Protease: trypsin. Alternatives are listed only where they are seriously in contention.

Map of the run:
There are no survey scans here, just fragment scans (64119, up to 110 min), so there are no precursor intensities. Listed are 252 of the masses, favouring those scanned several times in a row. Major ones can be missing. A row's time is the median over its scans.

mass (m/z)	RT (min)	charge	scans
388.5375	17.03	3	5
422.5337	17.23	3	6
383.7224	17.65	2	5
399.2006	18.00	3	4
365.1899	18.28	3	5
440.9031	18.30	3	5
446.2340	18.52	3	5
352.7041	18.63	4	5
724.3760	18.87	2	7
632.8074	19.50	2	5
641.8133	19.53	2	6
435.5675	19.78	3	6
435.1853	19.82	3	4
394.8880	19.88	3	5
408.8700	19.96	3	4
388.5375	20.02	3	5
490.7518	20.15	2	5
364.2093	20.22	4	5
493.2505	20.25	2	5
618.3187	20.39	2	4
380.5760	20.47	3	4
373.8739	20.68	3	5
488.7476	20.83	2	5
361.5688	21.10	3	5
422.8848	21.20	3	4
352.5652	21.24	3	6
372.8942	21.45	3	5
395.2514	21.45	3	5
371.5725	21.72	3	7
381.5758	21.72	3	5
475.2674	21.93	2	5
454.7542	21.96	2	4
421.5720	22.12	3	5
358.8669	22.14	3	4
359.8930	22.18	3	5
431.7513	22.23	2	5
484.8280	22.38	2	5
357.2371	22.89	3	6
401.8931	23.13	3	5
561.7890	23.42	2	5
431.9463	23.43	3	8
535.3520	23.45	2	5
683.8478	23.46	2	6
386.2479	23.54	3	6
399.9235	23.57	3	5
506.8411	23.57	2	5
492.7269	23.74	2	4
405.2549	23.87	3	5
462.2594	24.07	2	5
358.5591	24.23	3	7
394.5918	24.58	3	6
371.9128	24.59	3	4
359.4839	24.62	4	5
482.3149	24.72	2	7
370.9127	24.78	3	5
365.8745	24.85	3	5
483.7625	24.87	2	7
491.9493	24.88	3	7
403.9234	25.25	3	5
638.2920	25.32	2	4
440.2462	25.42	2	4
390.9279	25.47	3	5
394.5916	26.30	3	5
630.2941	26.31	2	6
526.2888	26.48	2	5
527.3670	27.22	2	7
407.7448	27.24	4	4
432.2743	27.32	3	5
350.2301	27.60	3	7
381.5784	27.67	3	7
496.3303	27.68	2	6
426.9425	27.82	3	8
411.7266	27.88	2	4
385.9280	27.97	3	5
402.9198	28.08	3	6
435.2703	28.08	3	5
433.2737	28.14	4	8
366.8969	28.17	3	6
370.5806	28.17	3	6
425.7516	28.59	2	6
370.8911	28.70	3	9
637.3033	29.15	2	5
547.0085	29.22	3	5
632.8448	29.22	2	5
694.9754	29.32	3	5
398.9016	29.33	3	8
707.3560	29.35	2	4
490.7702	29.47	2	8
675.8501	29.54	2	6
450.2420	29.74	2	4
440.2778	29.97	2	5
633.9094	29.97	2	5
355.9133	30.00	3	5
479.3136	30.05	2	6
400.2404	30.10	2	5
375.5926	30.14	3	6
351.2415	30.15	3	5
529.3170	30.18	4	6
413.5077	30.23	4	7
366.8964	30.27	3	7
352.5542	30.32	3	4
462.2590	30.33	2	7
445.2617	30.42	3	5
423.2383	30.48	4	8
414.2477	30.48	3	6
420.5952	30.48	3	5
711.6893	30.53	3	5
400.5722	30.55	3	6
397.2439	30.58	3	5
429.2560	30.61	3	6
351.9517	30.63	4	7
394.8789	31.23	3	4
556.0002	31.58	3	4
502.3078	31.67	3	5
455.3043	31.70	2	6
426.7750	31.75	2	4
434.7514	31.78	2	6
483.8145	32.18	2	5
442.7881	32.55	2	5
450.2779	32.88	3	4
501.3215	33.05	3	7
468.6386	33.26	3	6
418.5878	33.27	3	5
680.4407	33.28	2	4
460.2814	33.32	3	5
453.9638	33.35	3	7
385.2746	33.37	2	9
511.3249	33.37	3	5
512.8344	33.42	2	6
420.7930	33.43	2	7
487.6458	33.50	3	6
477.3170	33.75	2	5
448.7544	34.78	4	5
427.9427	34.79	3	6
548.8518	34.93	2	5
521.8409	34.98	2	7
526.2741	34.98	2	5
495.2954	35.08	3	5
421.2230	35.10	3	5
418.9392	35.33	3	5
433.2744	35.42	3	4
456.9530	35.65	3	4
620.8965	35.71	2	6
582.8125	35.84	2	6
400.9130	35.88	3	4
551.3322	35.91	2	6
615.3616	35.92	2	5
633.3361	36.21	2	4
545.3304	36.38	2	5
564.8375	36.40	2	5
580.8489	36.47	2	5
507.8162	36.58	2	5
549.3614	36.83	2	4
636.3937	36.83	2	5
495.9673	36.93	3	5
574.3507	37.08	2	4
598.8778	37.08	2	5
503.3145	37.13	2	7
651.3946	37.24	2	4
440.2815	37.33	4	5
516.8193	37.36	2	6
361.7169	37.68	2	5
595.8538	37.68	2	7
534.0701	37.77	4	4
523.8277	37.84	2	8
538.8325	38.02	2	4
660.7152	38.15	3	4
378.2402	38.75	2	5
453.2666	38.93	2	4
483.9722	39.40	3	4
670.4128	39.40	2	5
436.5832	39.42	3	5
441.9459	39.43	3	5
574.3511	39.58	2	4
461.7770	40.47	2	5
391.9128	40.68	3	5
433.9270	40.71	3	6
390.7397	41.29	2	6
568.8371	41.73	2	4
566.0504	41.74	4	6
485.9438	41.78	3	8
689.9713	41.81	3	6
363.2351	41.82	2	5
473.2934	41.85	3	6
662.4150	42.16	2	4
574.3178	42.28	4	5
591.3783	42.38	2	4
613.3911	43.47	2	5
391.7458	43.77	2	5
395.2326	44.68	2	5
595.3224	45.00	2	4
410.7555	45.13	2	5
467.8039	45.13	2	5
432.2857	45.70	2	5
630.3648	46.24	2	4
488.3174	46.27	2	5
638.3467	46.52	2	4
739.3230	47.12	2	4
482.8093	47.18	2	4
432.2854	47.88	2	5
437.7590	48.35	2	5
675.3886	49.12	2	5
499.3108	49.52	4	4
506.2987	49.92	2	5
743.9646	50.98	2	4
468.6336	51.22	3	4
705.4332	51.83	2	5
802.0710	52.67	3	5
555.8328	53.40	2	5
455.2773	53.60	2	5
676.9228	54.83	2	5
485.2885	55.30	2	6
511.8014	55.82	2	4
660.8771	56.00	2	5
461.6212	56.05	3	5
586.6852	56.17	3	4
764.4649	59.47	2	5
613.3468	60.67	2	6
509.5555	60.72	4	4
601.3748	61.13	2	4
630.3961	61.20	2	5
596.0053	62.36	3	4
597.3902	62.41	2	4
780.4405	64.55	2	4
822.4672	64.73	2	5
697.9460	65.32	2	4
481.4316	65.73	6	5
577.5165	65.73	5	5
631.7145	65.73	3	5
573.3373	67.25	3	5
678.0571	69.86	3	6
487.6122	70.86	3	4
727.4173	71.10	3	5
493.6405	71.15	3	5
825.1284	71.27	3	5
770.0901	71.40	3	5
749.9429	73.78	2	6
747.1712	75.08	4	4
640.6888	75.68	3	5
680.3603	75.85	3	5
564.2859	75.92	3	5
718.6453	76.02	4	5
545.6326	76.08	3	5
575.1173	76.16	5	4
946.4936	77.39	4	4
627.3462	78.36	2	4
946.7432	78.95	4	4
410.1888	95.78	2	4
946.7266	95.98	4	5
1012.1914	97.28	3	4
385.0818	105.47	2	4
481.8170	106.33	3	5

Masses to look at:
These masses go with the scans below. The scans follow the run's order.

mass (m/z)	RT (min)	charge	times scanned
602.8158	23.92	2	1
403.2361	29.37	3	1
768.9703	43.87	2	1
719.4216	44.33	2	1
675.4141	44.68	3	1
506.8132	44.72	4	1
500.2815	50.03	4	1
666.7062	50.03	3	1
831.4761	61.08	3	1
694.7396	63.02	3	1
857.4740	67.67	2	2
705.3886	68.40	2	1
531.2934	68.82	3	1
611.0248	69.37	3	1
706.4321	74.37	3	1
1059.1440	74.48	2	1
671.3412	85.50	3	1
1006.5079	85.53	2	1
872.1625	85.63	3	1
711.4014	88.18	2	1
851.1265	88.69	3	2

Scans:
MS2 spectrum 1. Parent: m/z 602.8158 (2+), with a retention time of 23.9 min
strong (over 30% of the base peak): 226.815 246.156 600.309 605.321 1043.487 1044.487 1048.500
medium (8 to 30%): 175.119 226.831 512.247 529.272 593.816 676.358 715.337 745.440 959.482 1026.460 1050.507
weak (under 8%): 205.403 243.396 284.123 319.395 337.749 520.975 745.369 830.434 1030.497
Peptide call: [TMTpro]-GQDAPGEAR
Estimated probability: 0.99
Annotation: 175.119 [y1] | 246.156 [y2] | 529.272 [y5] | 600.309 [y6] | 715.337 [y7] | 605.321 [b3] | 676.358 [b4] | 830.434 [b6] | 959.482 [b7] | 512.247 [y5-NH3] | 593.816 [p-H2O++] | 284.123 [DAP internal]

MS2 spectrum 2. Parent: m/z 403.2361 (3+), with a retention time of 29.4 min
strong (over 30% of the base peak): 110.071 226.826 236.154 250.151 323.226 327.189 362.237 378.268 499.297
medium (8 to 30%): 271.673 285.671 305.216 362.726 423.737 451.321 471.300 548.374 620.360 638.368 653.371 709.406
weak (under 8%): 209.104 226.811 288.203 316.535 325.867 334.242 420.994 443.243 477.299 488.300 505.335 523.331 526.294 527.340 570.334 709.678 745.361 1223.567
Peptide call: unidentified

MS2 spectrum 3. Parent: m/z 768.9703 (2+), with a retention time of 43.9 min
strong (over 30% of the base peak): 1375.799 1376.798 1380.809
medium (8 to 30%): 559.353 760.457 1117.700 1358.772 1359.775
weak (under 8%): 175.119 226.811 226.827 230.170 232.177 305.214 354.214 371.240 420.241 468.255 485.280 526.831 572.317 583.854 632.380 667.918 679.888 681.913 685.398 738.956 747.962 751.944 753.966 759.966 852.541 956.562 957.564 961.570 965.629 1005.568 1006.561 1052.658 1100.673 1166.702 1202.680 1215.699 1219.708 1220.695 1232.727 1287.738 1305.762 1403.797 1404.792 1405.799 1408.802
Peptide call: [TMTpro]-DK[TMTpro]LSNPVR
Estimated probability: 0.99
Annotation: 175.119 [y1] | 371.240 [y3] | 485.280 [y4] | 572.317 [y5] | 685.398 [y6] | 1117.700 [y7] | 559.353 [y7++] | 420.241 [b1] | 852.541 [b2] | 965.629 [b3] | 1052.658 [b4] | 526.831 [b4++] | 1166.702 [b5] | 583.854 [b5++] | 632.380 [b6++] | 681.913 [b7++] | 354.214 [y3-NH3] | 468.255 [y4-NH3] | 1100.673 [y7-NH3] | 759.966 [p-H2O++] | 760.457 [p-NH3++] | 305.214 [intact tag]

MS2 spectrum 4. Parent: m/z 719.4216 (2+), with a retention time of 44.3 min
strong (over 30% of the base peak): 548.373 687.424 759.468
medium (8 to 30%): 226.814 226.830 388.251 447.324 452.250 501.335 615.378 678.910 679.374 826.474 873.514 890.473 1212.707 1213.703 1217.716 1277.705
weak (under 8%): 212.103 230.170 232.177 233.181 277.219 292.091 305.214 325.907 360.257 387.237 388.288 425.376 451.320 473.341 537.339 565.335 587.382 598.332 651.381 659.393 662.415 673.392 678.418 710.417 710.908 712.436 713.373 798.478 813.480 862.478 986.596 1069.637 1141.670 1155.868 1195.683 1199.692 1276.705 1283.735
Peptide call: [TMTpro]-M[Oxidation]INPNPK[TMTpro]
Estimated probability: 0.99
Annotation: 451.320 [y1] | 548.373 [y2] | 662.415 [y3] | 759.468 [y4] | 873.514 [y5] | 986.596 [y6] | 452.250 [b1] | 565.335 [b2] | 679.374 [b3] | 890.473 [b5] | 501.335 [b2-CH4SO] | 615.378 [b3-CH4SO] | 712.436 [b4-CH4SO] | 826.474 [b5-CH4SO] | 537.339 [a2] | 651.381 [a3] | 862.478 [a5] | 687.424 [p-CH4SO++] | 710.417 [p-H2O++] | 710.908 [p-NH3++] | 305.214 [intact tag]

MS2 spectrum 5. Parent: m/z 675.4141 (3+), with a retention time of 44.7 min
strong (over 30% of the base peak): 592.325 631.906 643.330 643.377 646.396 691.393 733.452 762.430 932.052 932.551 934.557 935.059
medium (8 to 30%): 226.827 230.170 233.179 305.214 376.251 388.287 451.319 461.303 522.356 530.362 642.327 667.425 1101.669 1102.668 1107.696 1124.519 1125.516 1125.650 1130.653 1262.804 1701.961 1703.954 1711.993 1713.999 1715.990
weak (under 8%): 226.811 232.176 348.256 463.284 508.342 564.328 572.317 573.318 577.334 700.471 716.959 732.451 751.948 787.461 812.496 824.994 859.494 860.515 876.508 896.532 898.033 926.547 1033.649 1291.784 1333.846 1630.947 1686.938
Peptide call: [TMTpro]-ASEVAPK[TMTpro]PNAK[TMTpro]
Estimated probability: 0.99
Annotation: 451.319 [y1] | 522.356 [y2] | 733.452 [y4] | 1262.804 [y6] | 631.906 [y6++] | 1333.846 [y7] | 667.425 [y7++] | 716.959 [y8++] | 824.994 [y10++] | 376.251 [b1] | 463.284 [b2] | 592.325 [b3] | 691.393 [b4] | 762.430 [b5] | 1291.784 [b7] | 646.396 [b7++] | 751.948 [b9++] | 787.461 [b10++] | 348.256 [a1] | 564.328 [a3] | 530.362 [PK[TMTpro] internal] | 700.471 [VAPK[TMTpro] internal] | 812.496 [PK[TMTpro]PNA internal] | 305.214 [intact tag]

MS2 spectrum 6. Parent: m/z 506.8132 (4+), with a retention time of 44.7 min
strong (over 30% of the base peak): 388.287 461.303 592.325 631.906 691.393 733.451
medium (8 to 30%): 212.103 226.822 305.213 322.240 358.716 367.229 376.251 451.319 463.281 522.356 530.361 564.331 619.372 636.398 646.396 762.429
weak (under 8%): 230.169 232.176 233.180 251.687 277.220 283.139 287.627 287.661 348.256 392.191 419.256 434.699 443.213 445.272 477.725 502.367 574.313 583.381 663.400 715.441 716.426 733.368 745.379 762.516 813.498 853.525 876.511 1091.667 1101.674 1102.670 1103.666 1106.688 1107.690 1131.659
Same neutral mass as scan 5, at another charge and at about the same time. Shared peaks include scan 5's b3, b4, b5, b7++, y1, y2, y4 and y6++.
Peptide call: [TMTpro]-ASEVAPK[TMTpro]PNAK[TMTpro]
Estimated probability: 0.99
Annotation: 451.319 [y1] | 522.356 [y2] | 636.398 [y3] | 733.451 [y4] | 367.229 [y4++] | 583.381 [y5++] | 631.906 [y6++] | 376.251 [b1] | 463.281 [b2] | 592.325 [b3] | 691.393 [b4] | 762.429 [b5] | 646.396 [b7++] | 619.372 [y3-NH3] | 715.441 [y4-H2O] | 716.426 [y4-NH3] | 358.716 [y4-NH3++] | 445.272 [b2-H2O] | 574.313 [b3-H2O] | 348.256 [a1] | 564.331 [a3] | 663.400 [a4] | 212.103 [PN internal] | 283.139 [PNA internal] | 502.367 [PK[TMTpro]-CO internal] | 530.361 [PK[TMTpro] internal] | 305.213 [intact tag]

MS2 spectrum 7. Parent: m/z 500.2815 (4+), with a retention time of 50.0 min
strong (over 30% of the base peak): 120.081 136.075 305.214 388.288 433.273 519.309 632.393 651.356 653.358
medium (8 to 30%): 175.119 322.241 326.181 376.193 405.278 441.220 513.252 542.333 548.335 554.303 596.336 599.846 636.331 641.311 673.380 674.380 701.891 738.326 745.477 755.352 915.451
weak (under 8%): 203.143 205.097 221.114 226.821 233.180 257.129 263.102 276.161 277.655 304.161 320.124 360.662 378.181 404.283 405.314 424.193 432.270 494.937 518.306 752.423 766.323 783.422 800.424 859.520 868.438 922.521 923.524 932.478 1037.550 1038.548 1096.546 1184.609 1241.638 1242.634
Peptide call: [TMTpro]-QYGFDK[TMTpro]PLHER
Estimated probability: 0.99
Annotation: 175.119 [y1] | 304.161 [y2] | 441.220 [y3] | 221.114 [y3++] | 554.303 [y4] | 277.655 [y4++] | 651.356 [y5] | 326.181 [y5++] | 542.333 [y6++] | 599.846 [y7++] | 673.380 [y8++] | 701.891 [y9++] | 783.422 [y10++] | 433.273 [b1] | 596.336 [b2] | 653.358 [b3] | 800.424 [b4] | 915.451 [b5] | 674.380 [b6++] | 424.193 [y3-NH3] | 636.331 [b3-NH3] | 405.278 [a1] | 205.097 [GF internal] | 263.102 [FD internal] | 320.124 [GFD internal] | 548.335 [DK[TMTpro] internal] | 752.423 [GFDK[TMTpro] internal] | 120.081 [imm. F] | 136.075 [imm. Y] | 305.214 [intact tag]
Likely also present: [TMTpro]-VDLLNQHSNR, charge 3, m/z 500.61; its peaks: 376.193 [y3] | 513.252 [y4] | 519.309 [b2] | 632.393 [b3] | 641.311 [y5] | 745.477 [b4] | 755.352 [y6] | 859.520 [b5] | 868.438 [y7] | 1096.546 [y9]

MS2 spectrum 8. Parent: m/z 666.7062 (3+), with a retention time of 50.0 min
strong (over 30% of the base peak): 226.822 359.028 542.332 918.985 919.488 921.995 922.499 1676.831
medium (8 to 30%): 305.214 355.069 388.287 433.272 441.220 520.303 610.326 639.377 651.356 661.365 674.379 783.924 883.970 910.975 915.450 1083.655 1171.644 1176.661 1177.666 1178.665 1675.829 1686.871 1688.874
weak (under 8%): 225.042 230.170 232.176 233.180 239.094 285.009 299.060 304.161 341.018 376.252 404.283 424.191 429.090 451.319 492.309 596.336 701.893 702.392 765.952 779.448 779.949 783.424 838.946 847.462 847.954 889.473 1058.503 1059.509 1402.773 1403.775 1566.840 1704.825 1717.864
The same neutral mass as scan 7, in a different charge state and at about the same time. Shared peaks include that scan's b5, b6++, y2, y3, y5, y6++, y9++ and y10++.
Peptide call: [TMTpro]-QYGFDK[TMTpro]PLHER
Estimated probability: 0.99
Annotation: 304.161 [y2] | 441.220 [y3] | 651.356 [y5] | 1083.655 [y6] | 542.332 [y6++] | 1402.773 [y9] | 701.893 [y9++] | 783.424 [y10++] | 433.272 [b1] | 596.336 [b2] | 915.450 [b5] | 674.379 [b6++] | 779.448 [b8++] | 424.191 [y3-NH3] | 305.214 [intact tag] | 702.392 [y9++ 13C] | 779.949 [b8++ 13C] | 783.924 [y10++ 13C] | 1403.775 [y9 13C]

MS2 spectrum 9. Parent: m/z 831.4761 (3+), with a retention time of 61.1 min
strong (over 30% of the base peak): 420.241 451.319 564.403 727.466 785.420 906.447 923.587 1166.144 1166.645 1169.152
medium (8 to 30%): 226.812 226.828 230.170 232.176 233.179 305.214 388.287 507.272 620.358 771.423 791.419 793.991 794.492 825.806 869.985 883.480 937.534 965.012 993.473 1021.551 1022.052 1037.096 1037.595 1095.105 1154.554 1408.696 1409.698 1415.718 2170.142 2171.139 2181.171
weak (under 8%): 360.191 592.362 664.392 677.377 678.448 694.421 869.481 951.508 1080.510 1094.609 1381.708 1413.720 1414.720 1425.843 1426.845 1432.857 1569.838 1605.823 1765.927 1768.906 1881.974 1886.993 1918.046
Peptide call: [TMTpro]-DSLGNDSSGK[TMTpro]PVYLK[TMTpro]
Estimated probability: 0.99
Annotation: 451.319 [y1] | 564.403 [y2] | 727.466 [y3] | 923.587 [y5] | 678.448 [y6++] | 793.991 [y9++] | 1037.096 [y14++] | 420.241 [b1] | 507.272 [b2] | 620.358 [b3] | 677.377 [b4] | 791.419 [b5] | 906.447 [b6] | 993.473 [b7] | 1080.510 [b8] | 1569.838 [b10] | 785.420 [b10++] | 883.480 [b12++] | 965.012 [b13++] | 1021.551 [b14++] | 592.362 [a3] | 825.806 [p-NH3+++] | 360.191 [PVY internal] | 664.392 [SSGK[TMTpro] internal] | 305.214 [intact tag] | 794.492 [y9++ 13C] | 1022.052 [b14++ 13C] | 1037.595 [y14++ 13C]

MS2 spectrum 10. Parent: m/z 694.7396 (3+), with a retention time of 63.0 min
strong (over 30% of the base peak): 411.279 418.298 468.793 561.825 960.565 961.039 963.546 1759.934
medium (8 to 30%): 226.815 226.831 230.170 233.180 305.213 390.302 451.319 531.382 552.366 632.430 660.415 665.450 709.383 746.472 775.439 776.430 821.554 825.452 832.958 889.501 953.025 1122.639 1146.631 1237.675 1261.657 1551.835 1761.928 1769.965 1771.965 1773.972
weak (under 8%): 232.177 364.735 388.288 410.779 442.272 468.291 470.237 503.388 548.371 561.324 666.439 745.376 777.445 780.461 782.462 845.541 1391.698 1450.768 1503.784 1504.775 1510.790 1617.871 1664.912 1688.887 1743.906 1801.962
Peptide call: [TMTpro]-LITNVDADDRITK[TMTpro]
Estimated probability: 0.99
Annotation: 451.319 [y1] | 552.366 [y2] | 665.450 [y3] | 821.554 [y4] | 411.279 [y4++] | 468.793 [y5++] | 1122.639 [y7] | 561.825 [y7++] | 1237.675 [y8] | 1450.768 [y10] | 1551.835 [y11] | 1664.912 [y12] | 832.958 [y12++] | 418.298 [b1] | 531.382 [b2] | 632.430 [b3] | 746.472 [b4] | 845.541 [b5] | 960.565 [b6] | 1146.631 [b8] | 1261.657 [b9] | 709.383 [b10++] | 390.302 [a1] | 503.388 [a2] | 305.213 [intact tag]

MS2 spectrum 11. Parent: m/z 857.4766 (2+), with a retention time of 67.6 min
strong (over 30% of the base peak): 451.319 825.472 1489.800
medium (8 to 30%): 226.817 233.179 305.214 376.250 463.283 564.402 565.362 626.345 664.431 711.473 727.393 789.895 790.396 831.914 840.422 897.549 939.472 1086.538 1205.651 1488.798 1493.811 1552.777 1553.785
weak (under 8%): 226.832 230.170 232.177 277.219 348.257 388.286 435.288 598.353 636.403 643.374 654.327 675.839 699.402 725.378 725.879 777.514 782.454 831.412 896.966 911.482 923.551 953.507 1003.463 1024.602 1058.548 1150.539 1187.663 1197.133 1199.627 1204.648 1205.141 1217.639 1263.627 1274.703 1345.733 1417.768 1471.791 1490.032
Peptide call: [TMTpro]-ASYTM[Oxidation]EFLK[TMTpro]
Estimated probability: 0.90
Annotation: 451.319 [y1] | 564.402 [y2] | 711.473 [y3] | 376.250 [b1] | 463.283 [b2] | 626.345 [b3] | 727.393 [b4] | 1003.463 [b6] | 1150.539 [b7] | 1263.627 [b8] | 923.551 [y5-CH4SO] | 1024.602 [y6-CH4SO] | 1187.663 [y7-CH4SO] | 939.472 [b6-CH4SO] | 1086.538 [b7-CH4SO] | 1199.627 [b8-CH4SO] | 348.257 [a1] | 435.288 [a2] | 598.353 [a3] | 699.402 [a4] | 825.472 [p-CH4SO++] | 305.214 [intact tag]

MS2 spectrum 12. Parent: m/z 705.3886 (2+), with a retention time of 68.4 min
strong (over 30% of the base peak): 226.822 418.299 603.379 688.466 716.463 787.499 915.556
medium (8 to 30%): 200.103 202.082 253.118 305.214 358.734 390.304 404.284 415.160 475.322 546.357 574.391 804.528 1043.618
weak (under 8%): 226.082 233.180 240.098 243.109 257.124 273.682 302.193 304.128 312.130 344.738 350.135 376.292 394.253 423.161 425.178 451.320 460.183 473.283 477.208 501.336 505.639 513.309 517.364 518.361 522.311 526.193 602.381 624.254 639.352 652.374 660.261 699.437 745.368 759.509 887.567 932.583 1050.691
Peptide call: [TMTpro]-LQGIAQQNSF
Estimated probability: 0.99
Annotation: 253.118 [y2] | 418.299 [b1] | 546.357 [b2] | 603.379 [b3] | 716.463 [b4] | 787.499 [b5] | 915.556 [b6] | 1043.618 [b7] | 350.135 [y3-NH3] | 477.208 [y4-H2O] | 699.437 [b4-NH3] | 390.304 [a1] | 518.361 [a2] | 688.466 [a4] | 759.509 [a5] | 887.567 [a6] | 200.103 [AQ internal] | 202.082 [NS internal] | 243.109 [QN internal] | 257.124 [QQ internal] | 305.214 [intact tag]

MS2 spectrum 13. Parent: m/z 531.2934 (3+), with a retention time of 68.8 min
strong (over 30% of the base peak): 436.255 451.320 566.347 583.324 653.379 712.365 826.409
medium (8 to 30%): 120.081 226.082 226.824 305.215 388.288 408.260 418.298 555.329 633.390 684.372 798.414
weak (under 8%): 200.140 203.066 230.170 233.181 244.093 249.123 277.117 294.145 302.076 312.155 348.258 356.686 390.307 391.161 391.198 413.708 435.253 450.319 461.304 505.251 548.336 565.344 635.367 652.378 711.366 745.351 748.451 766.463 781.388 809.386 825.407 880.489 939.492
Peptide call: [TMTpro]-MFENLSDK[TMTpro]
Estimated probability: 0.99
Annotation: 451.320 [y1] | 566.347 [y2] | 653.379 [y3] | 766.463 [y4] | 436.255 [b1] | 583.324 [b2] | 712.365 [b3] | 826.409 [b4] | 939.492 [b5] | 548.336 [y2-H2O] | 635.367 [y3-H2O] | 748.451 [y4-H2O] | 809.386 [b4-NH3] | 408.260 [a1] | 555.329 [a2] | 684.372 [a3] | 798.414 [a4] | 203.066 [SD internal] | 226.082 [EN-H2O internal] | 244.093 [EN internal] | 249.123 [FE-CO internal] | 277.117 [FE internal] | 391.161 [FEN internal] | 120.081 [imm. F] | 305.215 [intact tag]

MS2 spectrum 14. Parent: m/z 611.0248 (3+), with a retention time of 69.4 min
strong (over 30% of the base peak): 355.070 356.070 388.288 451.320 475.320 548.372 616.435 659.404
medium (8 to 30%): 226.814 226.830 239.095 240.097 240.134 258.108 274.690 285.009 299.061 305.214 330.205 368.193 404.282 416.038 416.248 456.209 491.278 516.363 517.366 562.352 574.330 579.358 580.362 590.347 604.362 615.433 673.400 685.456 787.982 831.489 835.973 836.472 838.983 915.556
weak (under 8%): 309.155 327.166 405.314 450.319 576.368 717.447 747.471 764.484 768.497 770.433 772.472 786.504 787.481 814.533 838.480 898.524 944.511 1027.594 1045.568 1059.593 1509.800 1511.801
Peptide call: [TMTpro]-VAPITTGDVVLQSAR
Estimated probability: 0.90
Annotation: 574.330 [y5] | 673.400 [y6] | 772.472 [y7] | 944.511 [y9] | 1045.568 [y10] | 404.282 [b1] | 475.320 [b2] | 685.456 [b4] | 786.504 [b5] | 1059.593 [b8] | 768.497 [b5-H2O] | 305.214 [intact tag]

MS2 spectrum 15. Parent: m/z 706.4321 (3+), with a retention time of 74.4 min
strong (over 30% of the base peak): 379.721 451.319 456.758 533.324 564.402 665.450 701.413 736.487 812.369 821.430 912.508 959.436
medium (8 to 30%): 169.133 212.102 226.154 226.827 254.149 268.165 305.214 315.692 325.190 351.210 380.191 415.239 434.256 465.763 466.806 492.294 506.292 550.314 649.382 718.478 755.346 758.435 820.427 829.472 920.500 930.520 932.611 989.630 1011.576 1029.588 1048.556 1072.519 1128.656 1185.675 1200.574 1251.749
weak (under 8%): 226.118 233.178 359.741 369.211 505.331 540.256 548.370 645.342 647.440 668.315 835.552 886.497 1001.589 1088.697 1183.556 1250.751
Peptide call: [TMTpro]-EVPAGATVVGPVATLK[TMTpro]
Estimated probability: 0.99
Annotation: 451.319 [y1] | 564.402 [y2] | 665.450 [y3] | 736.487 [y4] | 835.552 [y5] | 932.611 [y6] | 466.806 [y6++] | 989.630 [y7] | 1088.697 [y8] | 434.256 [b1] | 533.324 [b2] | 701.413 [b4] | 758.435 [b5] | 829.472 [b6] | 930.520 [b7] | 1029.588 [b8] | 1128.656 [b9] | 1185.675 [b10] | 647.440 [y3-H2O] | 718.478 [y4-H2O] | 359.741 [y4-H2O++] | 912.508 [b7-H2O] | 1011.576 [b8-H2O] | 505.331 [a2] | 1001.589 [a8] | 226.118 [PAG internal] | 254.149 [VGP internal] | 268.165 [VPA internal] | 369.211 [PVAT internal] | 305.214 [intact tag]

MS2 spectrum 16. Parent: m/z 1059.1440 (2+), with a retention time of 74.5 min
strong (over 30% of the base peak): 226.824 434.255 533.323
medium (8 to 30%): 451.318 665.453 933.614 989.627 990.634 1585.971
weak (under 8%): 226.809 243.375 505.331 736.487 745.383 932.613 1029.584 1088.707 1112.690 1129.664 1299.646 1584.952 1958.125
Same neutral mass as scan 15, at another charge and at about the same time. Recurring here: scan 15's b2, b8, y1, y3, y4, y6, y7 and y8.
Peptide call: [TMTpro]-EVPAGATVVGPVATLK[TMTpro]
Estimated probability: 0.99
Annotation: 451.318 [y1] | 665.453 [y3] | 736.487 [y4] | 932.613 [y6] | 989.627 [y7] | 1088.707 [y8] | 1584.952 [y14] | 434.255 [b1] | 533.323 [b2] | 1029.584 [b8] | 505.331 [a2] | 990.634 [y7 13C]

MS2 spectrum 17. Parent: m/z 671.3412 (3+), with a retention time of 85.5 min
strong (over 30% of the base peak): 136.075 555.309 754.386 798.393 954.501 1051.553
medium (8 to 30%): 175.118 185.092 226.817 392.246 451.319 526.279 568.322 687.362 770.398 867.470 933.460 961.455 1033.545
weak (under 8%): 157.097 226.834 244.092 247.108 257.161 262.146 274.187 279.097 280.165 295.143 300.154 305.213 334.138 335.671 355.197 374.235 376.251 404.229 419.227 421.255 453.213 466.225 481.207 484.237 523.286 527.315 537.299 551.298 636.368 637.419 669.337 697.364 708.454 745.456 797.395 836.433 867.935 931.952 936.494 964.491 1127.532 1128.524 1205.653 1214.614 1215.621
Peptide call: [TMTpro]-SYDQYPSIGEFFVR
Estimated probability: 0.99
Annotation: 175.118 [y1] | 274.187 [y2] | 421.255 [y3] | 568.322 [y4] | 697.364 [y5] | 754.386 [y6] | 867.470 [y7] | 954.501 [y8] | 1051.553 [y9] | 526.279 [y9++] | 1214.614 [y10] | 392.246 [b1] | 555.309 [b2] | 798.393 [b4] | 961.455 [b5] | 257.161 [y2-NH3] | 404.229 [y3-NH3] | 551.298 [y4-NH3] | 936.494 [y8-H2O] | 1033.545 [y9-H2O] | 537.299 [b2-H2O] | 1127.532 [b7-H2O] | 527.315 [a2] | 770.398 [a4] | 933.460 [a5] | 157.097 [PS-CO internal] | 185.092 [PS internal] | 244.092 [DQ internal] | 279.097 [YD internal] | 295.143 [FF internal] | 300.154 [IGE internal] | 334.138 [GEF internal] | 355.197 [PSIG internal] | 481.207 [GEFF internal] | 484.237 [PSIGE internal] | 136.075 [imm. Y] | 305.213 [intact tag] | 1215.621 [y10 13C]

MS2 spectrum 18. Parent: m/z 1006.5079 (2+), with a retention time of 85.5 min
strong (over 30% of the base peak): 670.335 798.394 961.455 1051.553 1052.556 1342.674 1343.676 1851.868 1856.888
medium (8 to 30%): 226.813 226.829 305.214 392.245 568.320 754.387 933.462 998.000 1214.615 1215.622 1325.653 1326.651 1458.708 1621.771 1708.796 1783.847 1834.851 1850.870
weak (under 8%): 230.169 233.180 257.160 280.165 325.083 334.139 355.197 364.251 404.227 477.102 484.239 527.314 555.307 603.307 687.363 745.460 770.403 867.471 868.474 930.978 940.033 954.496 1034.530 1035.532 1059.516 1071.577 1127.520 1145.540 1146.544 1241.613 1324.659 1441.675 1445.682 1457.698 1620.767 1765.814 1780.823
Same neutral mass as scan 17, in a different charge state and at about the same time. Shared peaks include that scan's b4, b5, y4, y6, y7, y8, y9 and y10.
Peptide call: [TMTpro]-SYDQYPSIGEFFVR
Estimated probability: 0.99
Annotation: 568.320 [y4] | 754.387 [y6] | 867.471 [y7] | 954.496 [y8] | 1051.553 [y9] | 1214.615 [y10] | 1342.674 [y11] | 1457.698 [y12] | 1620.767 [y13] | 392.245 [b1] | 555.307 [b2] | 670.335 [b3] | 798.394 [b4] | 961.455 [b5] | 1145.540 [b7] | 257.160 [y2-NH3] | 404.227 [y3-NH3] | 1034.530 [y9-NH3] | 1324.659 [y11-H2O] | 1325.653 [y11-NH3] | 1127.520 [b7-H2O] | 364.251 [a1] | 527.314 [a2] | 933.462 [a5] | 998.000 [p-NH3++] | 334.139 [GEF internal] | 355.197 [PSIG internal] | 484.239 [PSIGE internal] | 305.214 [intact tag] | 1035.532 [y9-NH3 13C] | 1052.556 [y9 13C] | 1146.544 [b7 13C] | 1215.622 [y10 13C] | 1326.651 [y11-NH3 13C]

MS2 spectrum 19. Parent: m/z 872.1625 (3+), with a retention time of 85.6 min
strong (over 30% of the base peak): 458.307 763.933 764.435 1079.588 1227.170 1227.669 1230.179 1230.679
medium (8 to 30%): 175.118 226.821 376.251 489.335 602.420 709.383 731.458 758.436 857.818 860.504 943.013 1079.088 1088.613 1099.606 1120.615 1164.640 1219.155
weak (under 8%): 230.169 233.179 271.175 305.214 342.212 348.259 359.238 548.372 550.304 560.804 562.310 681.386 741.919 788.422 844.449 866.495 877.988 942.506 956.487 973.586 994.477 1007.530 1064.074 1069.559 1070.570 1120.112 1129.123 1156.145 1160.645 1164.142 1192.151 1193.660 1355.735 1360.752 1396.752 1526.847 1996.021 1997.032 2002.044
Peptide call: [TMTpro]-ALLEELDLTGRPLTSQDVAIR
Estimated probability: 0.99
Annotation: 175.118 [y1] | 359.238 [y3] | 458.307 [y4] | 788.422 [y7] | 1099.606 [y10] | 550.304 [y10++] | 1526.847 [y14] | 763.933 [y14++] | 877.988 [y16++] | 942.506 [y17++] | 709.383 [y19+++] | 1120.112 [y20++] | 376.251 [b1] | 489.335 [b2] | 602.420 [b3] | 731.458 [b4] | 860.504 [b5] | 973.586 [b6] | 1088.613 [b7] | 758.436 [b11++] | 1079.088 [b17++] | 1164.142 [b19++] | 271.175 [y2-NH3] | 342.212 [y3-NH3] | 1396.752 [y13-NH3] | 1996.021 [y18-NH3] | 1070.570 [b17-NH3++] | 348.259 [a1] | 866.495 [p-NH3+++] | 305.214 [intact tag] | 764.435 [y14++ 13C] | 943.013 [y17++ 13C] | 1079.588 [b17++ 13C] | 1120.615 [y20++ 13C] | 1164.640 [b19++ 13C] | 1997.032 [y18-NH3 13C]

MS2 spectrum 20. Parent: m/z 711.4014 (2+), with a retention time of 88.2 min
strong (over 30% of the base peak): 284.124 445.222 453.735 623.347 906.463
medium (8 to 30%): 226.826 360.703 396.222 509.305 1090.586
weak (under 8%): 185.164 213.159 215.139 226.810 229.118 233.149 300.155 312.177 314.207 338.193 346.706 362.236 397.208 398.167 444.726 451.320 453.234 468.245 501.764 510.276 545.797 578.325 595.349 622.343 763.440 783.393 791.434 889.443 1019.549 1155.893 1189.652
Peptide call: [TMTpro]-GFNPADLAVLT
Estimated probability: 0.99
Annotation: 233.149 [y2] | 362.236 [b1] | 509.305 [b2] | 623.347 [b3] | 791.434 [b5] | 906.463 [b6] | 1019.549 [b7] | 1090.586 [b8] | 1189.652 [b9] | 215.139 [y2-H2O] | 314.207 [y3-H2O] | 889.443 [b6-NH3] | 595.349 [a3] | 763.440 [a5] | 185.164 [VL-CO internal] | 213.159 [VL internal] | 229.118 [DL internal] | 284.124 [PAD internal] | 300.155 [ADL internal] | 397.208 [PADL internal] | 398.167 [NPAD internal] | 468.245 [PADLA internal]

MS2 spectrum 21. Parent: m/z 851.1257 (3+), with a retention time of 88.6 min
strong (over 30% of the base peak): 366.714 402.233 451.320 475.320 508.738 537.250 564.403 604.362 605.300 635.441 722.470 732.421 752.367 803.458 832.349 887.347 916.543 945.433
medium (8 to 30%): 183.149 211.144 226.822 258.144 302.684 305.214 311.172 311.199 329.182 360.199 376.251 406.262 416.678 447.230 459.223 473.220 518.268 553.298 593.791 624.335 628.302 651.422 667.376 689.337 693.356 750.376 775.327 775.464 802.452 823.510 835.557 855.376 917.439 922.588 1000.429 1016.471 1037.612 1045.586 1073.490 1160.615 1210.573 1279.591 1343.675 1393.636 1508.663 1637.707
Peptide call: [TMTpro]-TM[Oxidation]AC[Trioxidation]GIAGLSVAADSLSAIK[TMTpro]
Estimated probability: 0.90
Annotation: 451.320 [y1] | 564.403 [y2] | 635.441 [y3] | 722.470 [y4] | 835.557 [y5] | 922.588 [y6] | 1037.612 [y7] | 406.262 [b1] | 553.298 [b2] | 624.335 [b3] | 775.327 [b4] | 832.349 [b5] | 945.433 [b6] | 1016.471 [b7] | 1073.490 [b8] | 917.439 [a6] | 258.144 [GLS internal] | 329.182 [AGLS internal] | 305.214 [intact tag]

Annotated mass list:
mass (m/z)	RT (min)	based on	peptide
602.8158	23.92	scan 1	[TMTpro]-GQDAPGEAR
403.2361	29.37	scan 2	unassigned
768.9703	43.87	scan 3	[TMTpro]-DK[TMTpro]LSNPVR
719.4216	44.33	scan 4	[TMTpro]-M[Oxidation]INPNPK[TMTpro]
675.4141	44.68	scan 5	[TMTpro]-ASEVAPK[TMTpro]PNAK[TMTpro]
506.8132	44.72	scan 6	[TMTpro]-ASEVAPK[TMTpro]PNAK[TMTpro]
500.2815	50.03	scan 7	[TMTpro]-QYGFDK[TMTpro]PLHER
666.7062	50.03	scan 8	[TMTpro]-QYGFDK[TMTpro]PLHER
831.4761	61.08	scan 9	[TMTpro]-DSLGNDSSGK[TMTpro]PVYLK[TMTpro]
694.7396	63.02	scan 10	[TMTpro]-LITNVDADDRITK[TMTpro]
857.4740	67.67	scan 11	[TMTpro]-ASYTM[Oxidation]EFLK[TMTpro]
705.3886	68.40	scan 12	[TMTpro]-LQGIAQQNSF
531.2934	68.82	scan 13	[TMTpro]-MFENLSDK[TMTpro]
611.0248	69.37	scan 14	[TMTpro]-VAPITTGDVVLQSAR
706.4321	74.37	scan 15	[TMTpro]-EVPAGATVVGPVATLK[TMTpro]
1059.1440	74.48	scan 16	[TMTpro]-EVPAGATVVGPVATLK[TMTpro]
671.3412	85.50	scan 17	[TMTpro]-SYDQYPSIGEFFVR
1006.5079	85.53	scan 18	[TMTpro]-SYDQYPSIGEFFVR
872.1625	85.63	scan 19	[TMTpro]-ALLEELDLTGRPLTSQDVAIR
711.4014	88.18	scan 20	[TMTpro]-GFNPADLAVLT
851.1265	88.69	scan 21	[TMTpro]-TM[Oxidation]AC[Trioxidation]GIAGLSVAADSLSAIK[TMTpro]